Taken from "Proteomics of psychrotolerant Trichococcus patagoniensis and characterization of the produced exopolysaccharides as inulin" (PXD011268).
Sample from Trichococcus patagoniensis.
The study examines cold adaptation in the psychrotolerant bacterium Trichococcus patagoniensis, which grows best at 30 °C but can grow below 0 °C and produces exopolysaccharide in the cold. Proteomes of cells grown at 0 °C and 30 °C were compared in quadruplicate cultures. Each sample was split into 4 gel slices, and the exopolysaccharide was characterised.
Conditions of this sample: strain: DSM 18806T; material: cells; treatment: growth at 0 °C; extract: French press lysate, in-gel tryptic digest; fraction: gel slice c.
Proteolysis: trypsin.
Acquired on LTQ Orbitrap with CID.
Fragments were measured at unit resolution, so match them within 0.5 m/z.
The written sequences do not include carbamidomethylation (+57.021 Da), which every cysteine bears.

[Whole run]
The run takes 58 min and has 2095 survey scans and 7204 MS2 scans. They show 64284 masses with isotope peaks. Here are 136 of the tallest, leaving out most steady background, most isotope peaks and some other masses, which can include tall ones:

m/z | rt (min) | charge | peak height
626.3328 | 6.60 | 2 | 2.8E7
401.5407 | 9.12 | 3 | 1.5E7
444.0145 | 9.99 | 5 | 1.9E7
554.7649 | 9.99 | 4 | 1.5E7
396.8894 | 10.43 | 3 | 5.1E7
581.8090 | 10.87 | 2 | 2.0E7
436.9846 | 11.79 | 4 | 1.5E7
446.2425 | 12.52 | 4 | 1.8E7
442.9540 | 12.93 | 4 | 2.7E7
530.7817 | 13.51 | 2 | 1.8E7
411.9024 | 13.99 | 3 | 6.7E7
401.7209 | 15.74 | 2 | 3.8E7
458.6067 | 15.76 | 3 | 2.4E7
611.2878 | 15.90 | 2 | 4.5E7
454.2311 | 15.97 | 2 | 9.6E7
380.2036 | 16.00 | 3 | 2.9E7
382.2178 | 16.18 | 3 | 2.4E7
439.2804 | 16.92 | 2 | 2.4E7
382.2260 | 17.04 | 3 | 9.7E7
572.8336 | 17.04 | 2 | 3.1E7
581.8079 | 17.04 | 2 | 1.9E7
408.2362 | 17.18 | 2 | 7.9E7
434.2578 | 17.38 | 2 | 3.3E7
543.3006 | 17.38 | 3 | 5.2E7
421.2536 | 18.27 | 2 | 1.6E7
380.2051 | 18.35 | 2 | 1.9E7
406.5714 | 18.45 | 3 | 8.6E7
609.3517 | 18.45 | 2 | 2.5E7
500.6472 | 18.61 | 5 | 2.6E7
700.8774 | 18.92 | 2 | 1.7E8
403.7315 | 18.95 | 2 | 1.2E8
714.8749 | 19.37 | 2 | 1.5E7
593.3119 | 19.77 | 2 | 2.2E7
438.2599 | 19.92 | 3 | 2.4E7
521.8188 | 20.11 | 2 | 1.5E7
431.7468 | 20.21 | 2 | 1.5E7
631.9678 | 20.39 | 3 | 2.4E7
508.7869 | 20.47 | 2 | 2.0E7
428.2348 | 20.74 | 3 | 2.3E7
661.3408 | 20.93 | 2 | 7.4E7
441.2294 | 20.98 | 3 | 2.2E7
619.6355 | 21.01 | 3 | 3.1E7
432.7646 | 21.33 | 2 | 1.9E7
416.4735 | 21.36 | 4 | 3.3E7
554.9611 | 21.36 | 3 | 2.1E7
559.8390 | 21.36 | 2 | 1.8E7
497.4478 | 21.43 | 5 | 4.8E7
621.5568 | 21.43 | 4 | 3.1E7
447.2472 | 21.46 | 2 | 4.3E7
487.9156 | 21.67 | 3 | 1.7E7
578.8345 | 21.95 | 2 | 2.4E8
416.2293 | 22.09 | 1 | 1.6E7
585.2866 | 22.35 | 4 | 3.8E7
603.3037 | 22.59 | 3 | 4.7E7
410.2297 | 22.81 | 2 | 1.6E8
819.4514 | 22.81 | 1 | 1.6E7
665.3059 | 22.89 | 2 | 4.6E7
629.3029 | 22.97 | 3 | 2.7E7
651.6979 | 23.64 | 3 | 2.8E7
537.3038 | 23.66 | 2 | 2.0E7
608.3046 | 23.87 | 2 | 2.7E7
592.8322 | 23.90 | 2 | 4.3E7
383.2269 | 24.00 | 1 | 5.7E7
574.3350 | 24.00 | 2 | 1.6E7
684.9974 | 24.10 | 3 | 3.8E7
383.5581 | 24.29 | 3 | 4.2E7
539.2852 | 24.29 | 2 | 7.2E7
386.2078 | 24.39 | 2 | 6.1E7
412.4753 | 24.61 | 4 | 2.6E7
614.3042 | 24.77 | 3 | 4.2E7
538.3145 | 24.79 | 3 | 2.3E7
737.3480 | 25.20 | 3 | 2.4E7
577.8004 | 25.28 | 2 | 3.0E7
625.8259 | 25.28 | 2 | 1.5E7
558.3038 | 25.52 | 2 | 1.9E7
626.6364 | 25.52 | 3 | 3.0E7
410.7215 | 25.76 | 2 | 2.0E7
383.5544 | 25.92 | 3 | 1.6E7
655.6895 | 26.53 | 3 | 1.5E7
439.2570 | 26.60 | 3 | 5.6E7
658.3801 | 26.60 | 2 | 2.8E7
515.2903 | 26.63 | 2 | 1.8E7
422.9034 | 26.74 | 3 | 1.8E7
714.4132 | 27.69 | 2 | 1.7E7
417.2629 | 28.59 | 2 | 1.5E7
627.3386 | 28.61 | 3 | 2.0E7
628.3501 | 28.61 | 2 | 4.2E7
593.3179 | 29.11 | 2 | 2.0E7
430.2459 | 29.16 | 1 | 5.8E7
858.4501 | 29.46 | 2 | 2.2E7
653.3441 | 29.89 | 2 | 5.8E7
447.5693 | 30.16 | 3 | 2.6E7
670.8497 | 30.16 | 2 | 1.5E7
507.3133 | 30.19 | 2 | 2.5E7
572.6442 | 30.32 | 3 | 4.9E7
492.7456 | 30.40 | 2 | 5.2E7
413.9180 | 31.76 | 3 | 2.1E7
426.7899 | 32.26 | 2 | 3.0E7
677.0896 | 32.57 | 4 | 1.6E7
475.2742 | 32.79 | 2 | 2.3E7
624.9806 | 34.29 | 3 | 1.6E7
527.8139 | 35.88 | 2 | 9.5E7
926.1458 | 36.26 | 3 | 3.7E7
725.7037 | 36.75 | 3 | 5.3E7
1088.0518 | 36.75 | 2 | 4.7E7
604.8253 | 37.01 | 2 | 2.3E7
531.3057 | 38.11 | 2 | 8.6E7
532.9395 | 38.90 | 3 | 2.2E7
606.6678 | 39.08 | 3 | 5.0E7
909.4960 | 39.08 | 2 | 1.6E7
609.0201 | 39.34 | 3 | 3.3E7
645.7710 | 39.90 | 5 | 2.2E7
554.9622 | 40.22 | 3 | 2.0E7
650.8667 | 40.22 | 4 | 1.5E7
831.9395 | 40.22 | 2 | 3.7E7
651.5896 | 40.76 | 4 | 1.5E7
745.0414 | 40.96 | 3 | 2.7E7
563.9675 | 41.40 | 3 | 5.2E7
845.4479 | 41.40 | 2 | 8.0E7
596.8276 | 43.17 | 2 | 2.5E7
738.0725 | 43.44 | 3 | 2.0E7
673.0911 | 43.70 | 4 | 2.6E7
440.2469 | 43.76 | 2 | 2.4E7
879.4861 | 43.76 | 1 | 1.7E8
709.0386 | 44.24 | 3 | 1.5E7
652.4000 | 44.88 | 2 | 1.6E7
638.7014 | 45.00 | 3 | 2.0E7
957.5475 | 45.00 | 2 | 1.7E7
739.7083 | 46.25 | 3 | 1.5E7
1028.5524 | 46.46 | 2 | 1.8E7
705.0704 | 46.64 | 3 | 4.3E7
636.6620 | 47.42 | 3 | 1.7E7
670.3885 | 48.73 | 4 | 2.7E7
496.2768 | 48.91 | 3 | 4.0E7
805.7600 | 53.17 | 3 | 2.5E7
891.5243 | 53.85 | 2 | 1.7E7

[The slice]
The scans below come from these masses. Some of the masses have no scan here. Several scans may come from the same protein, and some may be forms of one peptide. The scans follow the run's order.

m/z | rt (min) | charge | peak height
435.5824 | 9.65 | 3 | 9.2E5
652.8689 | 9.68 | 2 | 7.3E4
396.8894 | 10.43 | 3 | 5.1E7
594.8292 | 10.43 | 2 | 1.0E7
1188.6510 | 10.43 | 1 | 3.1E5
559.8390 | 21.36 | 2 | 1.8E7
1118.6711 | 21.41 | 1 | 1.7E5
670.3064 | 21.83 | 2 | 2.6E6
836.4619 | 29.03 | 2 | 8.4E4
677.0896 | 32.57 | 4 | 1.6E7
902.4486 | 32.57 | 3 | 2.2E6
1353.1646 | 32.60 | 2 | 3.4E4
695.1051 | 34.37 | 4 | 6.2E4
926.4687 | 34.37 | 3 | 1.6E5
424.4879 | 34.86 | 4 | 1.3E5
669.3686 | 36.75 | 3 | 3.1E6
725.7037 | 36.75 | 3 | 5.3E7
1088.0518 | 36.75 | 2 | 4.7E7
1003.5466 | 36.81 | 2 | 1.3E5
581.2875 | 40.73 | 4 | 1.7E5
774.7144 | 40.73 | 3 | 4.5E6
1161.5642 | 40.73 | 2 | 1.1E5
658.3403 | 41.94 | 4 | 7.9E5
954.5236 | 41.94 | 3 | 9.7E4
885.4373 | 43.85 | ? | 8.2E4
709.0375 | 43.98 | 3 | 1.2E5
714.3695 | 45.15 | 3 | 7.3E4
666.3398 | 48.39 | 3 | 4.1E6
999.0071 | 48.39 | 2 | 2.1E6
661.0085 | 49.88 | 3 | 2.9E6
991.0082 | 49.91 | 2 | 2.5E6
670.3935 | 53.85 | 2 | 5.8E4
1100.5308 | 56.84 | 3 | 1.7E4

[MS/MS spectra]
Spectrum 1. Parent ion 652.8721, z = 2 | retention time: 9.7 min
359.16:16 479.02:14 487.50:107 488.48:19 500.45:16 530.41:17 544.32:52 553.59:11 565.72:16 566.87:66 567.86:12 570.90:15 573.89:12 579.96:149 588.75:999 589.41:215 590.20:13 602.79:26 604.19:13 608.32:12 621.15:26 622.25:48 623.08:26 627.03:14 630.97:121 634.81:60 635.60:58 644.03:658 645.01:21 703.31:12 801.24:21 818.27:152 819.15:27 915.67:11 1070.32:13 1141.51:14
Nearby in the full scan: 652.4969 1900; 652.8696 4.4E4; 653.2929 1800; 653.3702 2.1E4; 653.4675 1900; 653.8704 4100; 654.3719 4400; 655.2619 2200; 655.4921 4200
Peptide candidates:
#1 TGSLSRTDRIAK, probability 99%
Labelled peaks:
y4: 487.50
b8: 818.27
b11²⁺: 579.96
parent-H2O²⁺: 644.03
y4 13C: 488.48
b8 13C: 819.15

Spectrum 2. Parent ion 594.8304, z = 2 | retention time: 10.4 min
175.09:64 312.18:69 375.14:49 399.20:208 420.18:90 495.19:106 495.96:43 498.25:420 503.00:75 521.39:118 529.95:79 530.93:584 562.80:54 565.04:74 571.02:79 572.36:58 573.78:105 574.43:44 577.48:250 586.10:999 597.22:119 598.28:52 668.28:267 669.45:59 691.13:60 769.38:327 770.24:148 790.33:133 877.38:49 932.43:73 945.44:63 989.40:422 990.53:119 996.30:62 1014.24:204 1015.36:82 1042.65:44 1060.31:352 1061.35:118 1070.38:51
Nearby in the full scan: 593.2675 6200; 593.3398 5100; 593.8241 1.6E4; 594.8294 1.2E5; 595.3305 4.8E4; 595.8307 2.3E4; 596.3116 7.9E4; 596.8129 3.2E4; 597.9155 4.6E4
Peptide candidates:
#1 KAGYTAVVSHR, probability 99%
Labelled peaks:
y1: 175.09
y2: 312.18
y3: 399.20
y4: 498.25
y5: 597.22
y6: 668.28
y7: 769.38
y8: 932.43
y9: 989.40
y9²⁺: 495.19
y10: 1060.31
y10²⁺: 530.93
b4: 420.18
b8: 790.33
b9: 877.38
parent-H2O²⁺: 586.10
y5 13C: 598.28
y6 13C: 669.45
y7 13C: 770.24
y9 13C: 990.53
y10 13C: 1061.35

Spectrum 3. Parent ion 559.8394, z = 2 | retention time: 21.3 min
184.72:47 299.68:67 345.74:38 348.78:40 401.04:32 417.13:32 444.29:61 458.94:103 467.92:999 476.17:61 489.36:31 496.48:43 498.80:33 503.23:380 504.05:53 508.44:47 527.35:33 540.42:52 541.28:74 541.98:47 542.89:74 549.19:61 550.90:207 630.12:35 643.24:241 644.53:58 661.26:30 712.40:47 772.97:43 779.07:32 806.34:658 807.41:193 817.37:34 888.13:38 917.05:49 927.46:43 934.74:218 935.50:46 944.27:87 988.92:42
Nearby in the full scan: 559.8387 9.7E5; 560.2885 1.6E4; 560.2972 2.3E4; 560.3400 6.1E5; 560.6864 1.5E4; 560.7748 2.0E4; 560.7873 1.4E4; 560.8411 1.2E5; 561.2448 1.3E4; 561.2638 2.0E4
Peptide candidates:
#1 IAKYNQLLR, probability 99%
Labelled peaks:
y3: 401.04
y5: 643.24
y6: 806.34
y7: 934.74
y7²⁺: 467.92
y8²⁺: 503.23
b4: 476.17
b8: 944.27
b8-NH3: 927.46
parent-H2O²⁺: 550.90
y6 13C: 807.41

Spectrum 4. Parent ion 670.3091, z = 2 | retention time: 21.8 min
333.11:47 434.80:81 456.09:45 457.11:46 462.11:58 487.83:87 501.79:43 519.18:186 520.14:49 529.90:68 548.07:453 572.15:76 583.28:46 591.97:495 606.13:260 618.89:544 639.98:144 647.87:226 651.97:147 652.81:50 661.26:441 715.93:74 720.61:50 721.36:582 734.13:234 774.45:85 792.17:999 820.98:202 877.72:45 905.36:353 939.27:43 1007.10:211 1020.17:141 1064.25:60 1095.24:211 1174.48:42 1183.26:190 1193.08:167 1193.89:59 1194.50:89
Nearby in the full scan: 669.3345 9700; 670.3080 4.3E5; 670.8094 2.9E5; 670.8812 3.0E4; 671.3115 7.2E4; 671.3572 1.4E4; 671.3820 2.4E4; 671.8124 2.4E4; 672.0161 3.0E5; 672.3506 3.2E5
Peptide candidates:
#1 GVYDLADSGEGEK, probability 99%
Labelled peaks:
y3: 333.11
y4: 462.11
y5: 519.18
y6: 606.13
y7: 721.36
y8: 792.17
y9: 905.36
y10: 1020.17
y11: 1183.26
y11²⁺: 591.97
b4: 434.80
b5: 548.07
b6: 618.89
b7: 734.13
b8: 820.98
b10: 1007.10
b11: 1064.25
b12: 1193.08
y11-H2O²⁺: 583.28
b5-H2O: 529.90
b7-H2O: 715.93
parent-H2O²⁺: 661.26
b12 13C: 1193.89

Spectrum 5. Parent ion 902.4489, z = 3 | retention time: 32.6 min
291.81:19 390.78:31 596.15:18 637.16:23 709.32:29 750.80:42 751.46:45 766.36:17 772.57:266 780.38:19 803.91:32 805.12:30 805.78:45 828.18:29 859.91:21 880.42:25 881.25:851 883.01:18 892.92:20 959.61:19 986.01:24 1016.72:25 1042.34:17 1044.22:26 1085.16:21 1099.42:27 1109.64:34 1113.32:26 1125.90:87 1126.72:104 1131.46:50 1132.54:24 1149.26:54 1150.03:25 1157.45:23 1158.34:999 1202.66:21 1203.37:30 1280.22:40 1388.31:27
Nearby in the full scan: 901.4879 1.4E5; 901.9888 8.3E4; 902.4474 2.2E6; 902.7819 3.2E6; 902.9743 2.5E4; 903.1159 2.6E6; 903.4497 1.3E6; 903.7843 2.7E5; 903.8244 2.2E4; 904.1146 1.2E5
Peptide candidates:
#1 AGYVPGKDVVLAM[Oxidation]DAASSEFYNKEK, probability 99%
Labelled peaks:
y6: 828.18
y8: 1044.22
y9: 1131.46
y11²⁺: 637.16
y12: 1388.31
y14²⁺: 803.91
y18²⁺: 1016.72
y20²⁺: 1109.64
y21²⁺: 1158.34
y21³⁺: 772.57
b3: 291.81
b4: 390.78
b11: 1099.42
y9-H2O: 1113.32
y9 13C: 1132.54

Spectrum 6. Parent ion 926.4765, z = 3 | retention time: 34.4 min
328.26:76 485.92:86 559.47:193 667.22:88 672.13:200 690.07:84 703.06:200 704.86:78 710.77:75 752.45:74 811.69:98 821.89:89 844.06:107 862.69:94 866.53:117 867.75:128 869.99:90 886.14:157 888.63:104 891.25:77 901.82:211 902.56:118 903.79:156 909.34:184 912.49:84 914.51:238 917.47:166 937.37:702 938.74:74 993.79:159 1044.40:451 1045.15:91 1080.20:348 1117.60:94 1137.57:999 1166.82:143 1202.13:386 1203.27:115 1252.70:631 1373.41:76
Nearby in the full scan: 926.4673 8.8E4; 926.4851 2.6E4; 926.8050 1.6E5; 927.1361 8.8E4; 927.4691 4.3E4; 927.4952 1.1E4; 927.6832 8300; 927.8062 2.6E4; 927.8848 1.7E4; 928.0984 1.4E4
Peptide candidates:
#1 SGETEDATIADIAVATN[Deamidated]AGQIKTGSLSR, probability 90%
Labelled peaks:
y11: 1117.60
y11²⁺: 559.47
y14²⁺: 703.06
y15²⁺: 752.45
y18²⁺: 901.82
y19²⁺: 937.37
y21²⁺: 1044.40
y22²⁺: 1080.20
y23²⁺: 1137.57
y25²⁺: 1252.70
b7: 690.07
b14: 1373.41
b18²⁺: 866.53
b7-H2O: 672.13
b17-H2O²⁺: 821.89
b19-H2O²⁺: 886.14
y24²⁺ or b25²⁺: 1202.13

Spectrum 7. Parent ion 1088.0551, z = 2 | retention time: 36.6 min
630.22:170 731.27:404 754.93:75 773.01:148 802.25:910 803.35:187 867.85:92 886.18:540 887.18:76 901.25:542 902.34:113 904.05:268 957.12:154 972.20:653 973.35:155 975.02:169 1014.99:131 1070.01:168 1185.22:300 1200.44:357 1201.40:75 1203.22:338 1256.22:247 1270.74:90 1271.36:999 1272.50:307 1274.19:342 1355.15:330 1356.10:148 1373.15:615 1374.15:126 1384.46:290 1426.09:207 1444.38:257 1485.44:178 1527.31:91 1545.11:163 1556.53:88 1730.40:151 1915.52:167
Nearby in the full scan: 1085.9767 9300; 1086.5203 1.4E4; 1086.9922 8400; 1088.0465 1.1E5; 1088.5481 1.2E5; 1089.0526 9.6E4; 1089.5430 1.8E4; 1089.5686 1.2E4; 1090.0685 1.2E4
Peptide candidates:
#1 SGETEDATIADIAVATNAGQIK, probability 99%
Labelled peaks:
y6: 630.22
y7: 731.27
y8: 802.25
y9: 901.25
y10: 972.20
y12: 1200.44
y13: 1271.36
y14: 1384.46
y15: 1485.44
y16: 1556.53
b9: 904.05
b10: 975.02
b12: 1203.22
b13: 1274.19
b14: 1373.15
b15: 1444.38
b18: 1730.40
b20: 1915.52
b8-H2O: 773.01
b9-H2O: 886.18
b10-H2O: 957.12
b12-H2O: 1185.22
b13-H2O: 1256.22
b16-H2O: 1527.31
y8 13C: 803.35
b9-H2O 13C: 887.18
y9 13C: 902.34
y10 13C: 973.35
y12 13C: 1201.40
y13 13C: 1272.50
b14 13C: 1374.15

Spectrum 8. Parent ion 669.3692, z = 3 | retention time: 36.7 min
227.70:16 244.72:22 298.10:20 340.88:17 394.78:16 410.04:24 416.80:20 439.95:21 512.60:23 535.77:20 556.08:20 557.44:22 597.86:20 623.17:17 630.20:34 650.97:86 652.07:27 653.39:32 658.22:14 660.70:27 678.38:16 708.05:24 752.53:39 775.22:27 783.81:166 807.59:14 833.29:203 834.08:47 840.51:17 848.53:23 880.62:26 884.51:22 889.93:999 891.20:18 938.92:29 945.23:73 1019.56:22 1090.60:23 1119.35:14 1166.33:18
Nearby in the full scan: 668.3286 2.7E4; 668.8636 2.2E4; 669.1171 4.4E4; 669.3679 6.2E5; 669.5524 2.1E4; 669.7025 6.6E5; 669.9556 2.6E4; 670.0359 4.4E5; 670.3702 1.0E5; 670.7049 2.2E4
Peptide candidates:
#1 VQIVGDDLFVTNTEKLSK, probability 90%
Labelled peaks:
y9: 1019.56
y14²⁺: 783.81
y15²⁺: 833.29
y16²⁺: 889.93
b12²⁺: 650.97
y17-H2O²⁺: 945.23

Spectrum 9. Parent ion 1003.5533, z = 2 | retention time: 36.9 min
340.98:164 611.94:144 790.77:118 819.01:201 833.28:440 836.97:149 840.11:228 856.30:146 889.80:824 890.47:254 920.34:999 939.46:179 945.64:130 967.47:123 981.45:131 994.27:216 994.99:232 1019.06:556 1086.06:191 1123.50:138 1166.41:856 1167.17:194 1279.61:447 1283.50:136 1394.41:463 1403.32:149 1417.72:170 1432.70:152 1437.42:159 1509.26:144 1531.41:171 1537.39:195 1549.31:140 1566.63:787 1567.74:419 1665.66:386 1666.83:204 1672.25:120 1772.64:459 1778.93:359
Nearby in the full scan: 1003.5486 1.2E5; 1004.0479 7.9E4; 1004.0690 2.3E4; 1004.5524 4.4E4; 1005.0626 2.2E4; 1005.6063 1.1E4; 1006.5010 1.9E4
Peptide candidates:
#1 VQIVGDDLFVTNTEKLSK, probability 99%
Labelled peaks:
y7: 819.01
y8: 920.34
y10: 1166.41
y11: 1279.61
y12: 1394.41
y14: 1566.63
y15: 1665.66
y15²⁺: 833.28
y16: 1778.93
y16²⁺: 889.80
b3: 340.98
b6: 611.94
b8: 840.11
b14: 1531.41
b16: 1772.64
b12-H2O: 1283.50
parent-H2O²⁺: 994.27
y14 13C: 1567.74
y15 13C: 1666.83

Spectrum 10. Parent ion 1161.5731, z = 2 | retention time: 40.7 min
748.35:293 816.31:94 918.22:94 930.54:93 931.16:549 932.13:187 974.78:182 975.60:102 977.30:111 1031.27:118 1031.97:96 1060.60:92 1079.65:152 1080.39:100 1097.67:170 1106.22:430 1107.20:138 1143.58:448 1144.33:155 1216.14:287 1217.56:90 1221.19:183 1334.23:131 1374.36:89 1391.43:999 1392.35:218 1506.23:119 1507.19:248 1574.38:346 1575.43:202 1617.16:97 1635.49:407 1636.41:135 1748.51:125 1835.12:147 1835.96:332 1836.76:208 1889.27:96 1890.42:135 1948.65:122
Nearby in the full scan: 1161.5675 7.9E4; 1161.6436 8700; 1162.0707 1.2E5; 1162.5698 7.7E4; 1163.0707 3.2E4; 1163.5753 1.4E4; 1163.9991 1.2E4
Peptide candidates:
#1 YPIISIEDGLDENDWEGTKK, probability 99%
Labelled peaks:
y6: 748.35
y8: 977.30
y9: 1106.22
y10: 1221.19
y11: 1334.23
y12: 1391.43
y13: 1506.23
y14: 1635.49
y15: 1748.51
y16: 1835.96
y16²⁺: 918.22
y17: 1948.65
y17²⁺: 974.78
y18²⁺: 1031.27
b7: 816.31
b8: 931.16
b11: 1216.14
b14: 1574.38
y12-NH3: 1374.36
b8 13C: 932.13
y9 13C: 1107.20
y12 13C: 1392.35
b14 13C: 1575.43
y14 13C: 1636.41

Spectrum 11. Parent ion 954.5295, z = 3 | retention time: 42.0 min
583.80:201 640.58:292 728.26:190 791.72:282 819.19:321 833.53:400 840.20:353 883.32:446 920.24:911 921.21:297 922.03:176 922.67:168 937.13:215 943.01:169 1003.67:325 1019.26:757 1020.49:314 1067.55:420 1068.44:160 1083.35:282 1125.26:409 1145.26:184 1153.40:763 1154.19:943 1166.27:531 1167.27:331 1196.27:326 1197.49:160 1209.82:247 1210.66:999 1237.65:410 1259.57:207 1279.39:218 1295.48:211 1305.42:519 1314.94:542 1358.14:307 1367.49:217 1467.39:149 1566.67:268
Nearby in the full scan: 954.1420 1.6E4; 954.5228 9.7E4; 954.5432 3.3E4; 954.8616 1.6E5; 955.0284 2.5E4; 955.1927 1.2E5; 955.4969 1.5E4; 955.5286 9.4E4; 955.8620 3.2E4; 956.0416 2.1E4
Relative to scan 9, this peptide measures about 855.47 Da heavier. The peaks in common include scan 9's y7, y8, y10, y11, y14 and y15²⁺. Moved by the same mass: scan 9's b3 to 1196.27 (b11 here), b6 to 1467.39 (b14 here).
Peptide candidates:
#1 LTEVLGDKVQIVGDDLFVTNTEKLSK, probability 99%
Labelled peaks:
y7: 819.19
y8: 920.24
y9: 1019.26
y10: 1166.27
y10²⁺: 583.80
y11: 1279.39
y11²⁺: 640.58
y14: 1566.67
y15²⁺: 833.53
y18²⁺: 1003.67
y19²⁺: 1067.55
y20²⁺: 1125.26
y21²⁺: 1153.40
y22²⁺: 1209.82
y23²⁺: 1259.57
y23³⁺: 840.20
y24³⁺: 883.32
b7: 728.26
b10: 1083.35
b11: 1196.27
b12: 1295.48
b14: 1467.39
b15²⁺: 791.72
b24²⁺: 1314.94
b25²⁺: 1358.14
y8 13C: 921.21
y10 13C: 1167.27

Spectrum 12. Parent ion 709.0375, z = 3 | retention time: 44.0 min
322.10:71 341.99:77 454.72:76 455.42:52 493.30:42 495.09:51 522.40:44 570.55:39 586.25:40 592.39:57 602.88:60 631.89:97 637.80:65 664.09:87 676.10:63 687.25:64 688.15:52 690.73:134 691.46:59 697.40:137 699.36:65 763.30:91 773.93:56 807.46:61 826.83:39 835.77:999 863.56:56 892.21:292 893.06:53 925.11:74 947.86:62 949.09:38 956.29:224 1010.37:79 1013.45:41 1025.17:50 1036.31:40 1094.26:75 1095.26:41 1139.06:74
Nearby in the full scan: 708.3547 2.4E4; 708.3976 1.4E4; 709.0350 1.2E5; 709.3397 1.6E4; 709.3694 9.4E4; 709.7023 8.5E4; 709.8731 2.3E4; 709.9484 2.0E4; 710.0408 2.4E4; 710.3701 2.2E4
Peptide candidates:
#1 VNQIGSLTETFEAIEM[Oxidation]AKK, probability 90%
Labelled peaks:
y4: 493.30
y10²⁺: 592.39
y14²⁺: 807.46
y15²⁺: 835.77
y16²⁺: 892.21
y17²⁺: 956.29
y18²⁺: 1013.45
b4: 455.42
b10²⁺: 522.40

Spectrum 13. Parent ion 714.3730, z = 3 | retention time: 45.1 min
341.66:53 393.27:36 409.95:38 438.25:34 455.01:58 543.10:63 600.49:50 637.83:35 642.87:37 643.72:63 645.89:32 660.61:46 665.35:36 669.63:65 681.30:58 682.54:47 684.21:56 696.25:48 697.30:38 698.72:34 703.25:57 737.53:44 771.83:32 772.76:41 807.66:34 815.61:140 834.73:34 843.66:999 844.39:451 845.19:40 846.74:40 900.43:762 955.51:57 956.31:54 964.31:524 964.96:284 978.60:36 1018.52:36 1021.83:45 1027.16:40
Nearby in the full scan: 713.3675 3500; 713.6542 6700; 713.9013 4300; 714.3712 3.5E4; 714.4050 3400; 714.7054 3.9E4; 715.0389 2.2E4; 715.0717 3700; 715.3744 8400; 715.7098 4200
Peptide candidates:
#1 VNQIGSLTETFEAIEM[Dioxidation]AKK, probability 35%
#2 anything else, probability 65%
Labelled peaks:
y10²⁺: 600.49
y14²⁺: 815.61
y15²⁺: 843.66
y16²⁺: 900.43
y17²⁺: 964.31

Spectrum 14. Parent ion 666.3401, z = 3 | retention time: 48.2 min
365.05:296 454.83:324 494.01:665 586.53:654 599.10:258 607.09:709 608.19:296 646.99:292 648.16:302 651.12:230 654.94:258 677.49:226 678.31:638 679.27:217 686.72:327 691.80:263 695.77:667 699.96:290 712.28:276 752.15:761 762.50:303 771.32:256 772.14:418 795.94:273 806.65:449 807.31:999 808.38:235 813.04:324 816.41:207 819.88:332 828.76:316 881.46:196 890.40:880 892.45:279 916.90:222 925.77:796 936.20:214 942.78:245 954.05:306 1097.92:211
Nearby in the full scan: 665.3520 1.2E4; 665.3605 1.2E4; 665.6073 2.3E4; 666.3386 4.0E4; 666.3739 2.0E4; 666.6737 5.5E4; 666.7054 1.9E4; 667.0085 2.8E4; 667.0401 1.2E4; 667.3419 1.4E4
Compared with scan 12, this peptide measures about 128.09 Da lighter. Shifted by that mass, divided by the ion's charge: scan 12's y4 to 365.05 (y3 here), y15²⁺ to 772.14 (y14²⁺ here), y17²⁺ to 892.45 (y16²⁺ here).
Peptide candidates:
#1 VNQIGSLTETFEAIEM[Oxidation]AK, probability 99%
Labelled peaks:
y3: 365.05
y4: 494.01
y5: 607.09
y6: 678.31
y7: 807.31
y8: 954.05
y12²⁺: 699.96
y14²⁺: 772.14
y15²⁺: 828.76
y16²⁺: 892.45
b6: 599.10
b7: 712.28
b13²⁺: 695.77
b14²⁺: 752.15
b16²⁺: 890.40
b17²⁺: 925.77
y8-H2O: 936.20
b12-H2O²⁺: 651.12
b13-H2O²⁺: 686.72
b16-H2O²⁺: 881.46
b17-H2O²⁺: 916.90
y5 13C: 608.19
y6 13C: 679.27
y7 13C: 808.38

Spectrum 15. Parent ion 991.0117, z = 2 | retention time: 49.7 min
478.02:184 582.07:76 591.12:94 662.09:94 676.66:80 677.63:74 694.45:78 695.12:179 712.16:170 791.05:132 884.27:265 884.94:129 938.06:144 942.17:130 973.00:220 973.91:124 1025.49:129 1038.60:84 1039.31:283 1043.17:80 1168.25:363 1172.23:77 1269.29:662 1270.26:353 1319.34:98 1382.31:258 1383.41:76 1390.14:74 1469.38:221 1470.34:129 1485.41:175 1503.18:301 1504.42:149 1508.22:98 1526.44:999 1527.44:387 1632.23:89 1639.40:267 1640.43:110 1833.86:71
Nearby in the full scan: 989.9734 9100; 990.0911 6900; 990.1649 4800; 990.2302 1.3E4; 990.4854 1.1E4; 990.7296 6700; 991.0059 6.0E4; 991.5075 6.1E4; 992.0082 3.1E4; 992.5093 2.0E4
Relative to scan 14, the neutral mass is about 15.99 Da lighter. Recurring here: that scan's b7. Moved by the same mass: that scan's y4 to 478.02, y5 to 591.12, y6 to 662.09, y7 to 791.05, y8 to 938.06.
Peptide candidates:
#1 VNQIGSLTETFEAIEMAK, probability 99%
Labelled peaks:
y4: 478.02
y5: 591.12
y6: 662.09
y7: 791.05
y8: 938.06
y9: 1039.31
y10: 1168.25
y11: 1269.29
y12: 1382.31
y13: 1469.38
y14: 1526.44
y15: 1639.40
y16²⁺: 884.27
b7: 712.16
b9: 942.17
b10: 1043.17
b12: 1319.34
b6-NH3: 582.07
b7-NH3: 695.12
b11-H2O: 1172.23
b14-H2O: 1485.41
y11 13C: 1270.26
y12 13C: 1383.41
y13 13C: 1470.34
y14 13C: 1527.44
y15 13C: 1640.43

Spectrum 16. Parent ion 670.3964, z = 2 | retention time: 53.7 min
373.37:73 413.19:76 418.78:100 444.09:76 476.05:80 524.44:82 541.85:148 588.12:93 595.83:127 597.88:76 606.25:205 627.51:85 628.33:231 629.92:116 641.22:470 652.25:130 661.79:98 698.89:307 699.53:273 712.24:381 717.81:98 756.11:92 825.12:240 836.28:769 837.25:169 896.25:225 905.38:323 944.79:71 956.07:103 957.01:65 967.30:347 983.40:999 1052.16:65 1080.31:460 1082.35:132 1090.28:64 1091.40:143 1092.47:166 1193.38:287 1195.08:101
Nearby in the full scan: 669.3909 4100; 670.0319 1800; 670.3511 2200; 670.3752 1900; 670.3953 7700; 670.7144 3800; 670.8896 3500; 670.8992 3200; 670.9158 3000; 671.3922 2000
Peptide candidates:
#1 GAEVFHALAAILK, probability 99%
Labelled peaks:
y3: 373.37
y4: 444.09
y6: 628.33
y7: 699.53
y8: 836.28
y8²⁺: 418.78
y9: 983.40
y10: 1082.35
y10²⁺: 541.85
y11²⁺: 606.25
b6: 641.22
b7: 712.24
b8: 825.12
b8²⁺: 413.19
b9: 896.25
b10: 967.30
b11: 1080.31
b12: 1193.38
a5: 476.05
y8 13C: 837.25

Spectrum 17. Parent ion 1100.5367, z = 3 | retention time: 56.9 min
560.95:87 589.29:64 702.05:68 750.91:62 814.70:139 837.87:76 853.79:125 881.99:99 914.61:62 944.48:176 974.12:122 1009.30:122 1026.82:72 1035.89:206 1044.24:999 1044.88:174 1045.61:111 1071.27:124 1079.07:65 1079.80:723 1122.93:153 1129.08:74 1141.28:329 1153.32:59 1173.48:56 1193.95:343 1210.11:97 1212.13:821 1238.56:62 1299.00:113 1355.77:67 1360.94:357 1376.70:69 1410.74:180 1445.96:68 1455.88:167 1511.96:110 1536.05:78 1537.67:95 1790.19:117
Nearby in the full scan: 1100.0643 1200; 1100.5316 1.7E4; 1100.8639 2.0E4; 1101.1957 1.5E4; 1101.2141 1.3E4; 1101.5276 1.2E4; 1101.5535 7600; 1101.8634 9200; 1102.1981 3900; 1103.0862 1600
Peptide candidates:
#1 GYSTAVGDEGGFAPNLGSNEEGFEVIIEAIEK, probability 90%
Labelled peaks:
y5: 589.29
y8: 914.61
y12: 1376.70
y15²⁺: 853.79
y19²⁺: 1044.24
y20²⁺: 1079.80
y26²⁺: 1360.94
y27²⁺: 1410.74
b12: 1141.28
b23²⁺: 1129.08
b24²⁺: 1193.95
y20-H2O²⁺: 1071.27
y19-H2O²⁺ or y19-NH3²⁺: 1035.89

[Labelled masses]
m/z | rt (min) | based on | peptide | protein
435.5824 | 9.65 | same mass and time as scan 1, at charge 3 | TGSLSRTDRIAK | eno
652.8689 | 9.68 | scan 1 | TGSLSRTDRIAK | eno
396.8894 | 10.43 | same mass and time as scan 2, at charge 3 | KAGYTAVVSHR | eno
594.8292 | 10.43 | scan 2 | KAGYTAVVSHR | eno
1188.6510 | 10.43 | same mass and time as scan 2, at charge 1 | KAGYTAVVSHR | eno
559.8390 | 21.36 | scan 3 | IAKYNQLLR | eno
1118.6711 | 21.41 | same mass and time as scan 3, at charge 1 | IAKYNQLLR | eno
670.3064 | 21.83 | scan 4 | GVYDLADSGEGEK | eno
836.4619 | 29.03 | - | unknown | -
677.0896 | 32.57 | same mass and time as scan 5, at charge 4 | AGYVPGKDVVLAM[Oxidation]DAASSEFYNKEK | eno
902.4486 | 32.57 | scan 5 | AGYVPGKDVVLAM[Oxidation]DAASSEFYNKEK | eno
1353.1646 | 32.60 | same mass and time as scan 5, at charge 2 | AGYVPGKDVVLAM[Oxidation]DAASSEFYNKEK | eno
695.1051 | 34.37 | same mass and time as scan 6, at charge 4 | SGETEDATIADIAVATN[Deamidated]AGQIKTGSLSR | eno
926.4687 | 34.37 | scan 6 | SGETEDATIADIAVATN[Deamidated]AGQIKTGSLSR | eno
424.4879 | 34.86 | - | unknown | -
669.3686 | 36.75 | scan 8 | VQIVGDDLFVTNTEKLSK | eno
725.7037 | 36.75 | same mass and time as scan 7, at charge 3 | SGETEDATIADIAVATNAGQIK | eno
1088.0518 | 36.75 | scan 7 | SGETEDATIADIAVATNAGQIK | eno
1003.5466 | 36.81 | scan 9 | VQIVGDDLFVTNTEKLSK | eno
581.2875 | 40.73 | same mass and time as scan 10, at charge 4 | YPIISIEDGLDENDWEGTKK | eno
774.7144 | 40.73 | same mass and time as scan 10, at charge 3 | YPIISIEDGLDENDWEGTKK | eno
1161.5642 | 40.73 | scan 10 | YPIISIEDGLDENDWEGTKK | eno
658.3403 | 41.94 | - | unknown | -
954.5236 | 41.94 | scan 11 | LTEVLGDKVQIVGDDLFVTNTEKLSK | eno
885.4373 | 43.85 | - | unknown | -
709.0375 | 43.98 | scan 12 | VNQIGSLTETFEAIEM[Oxidation]AKK | eno
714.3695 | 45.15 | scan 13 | VNQIGSLTETFEAIEM[Dioxidation]AKK (only a guess) | eno, if the peptide is right
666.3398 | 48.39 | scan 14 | VNQIGSLTETFEAIEM[Oxidation]AK | eno
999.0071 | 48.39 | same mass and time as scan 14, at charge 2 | VNQIGSLTETFEAIEM[Oxidation]AK | eno
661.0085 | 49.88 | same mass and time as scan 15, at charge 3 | VNQIGSLTETFEAIEMAK | eno
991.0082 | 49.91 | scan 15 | VNQIGSLTETFEAIEMAK | eno
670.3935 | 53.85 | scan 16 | GAEVFHALAAILK | eno
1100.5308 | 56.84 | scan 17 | GYSTAVGDEGGFAPNLGSNEEGFEVIIEAIEK | eno

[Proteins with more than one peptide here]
- Scans 1, 2, 3, 4, 5, 6, 7, 8, 9, 10, 11, 12, 14, 15, 16 and 17: 14 peptides of Enolase (eno, A0A2T5IN80). These scans cover residues 182-194, 197-266, 282-327 and 341-409 of its 432 residues. Scan 13 may belong here too.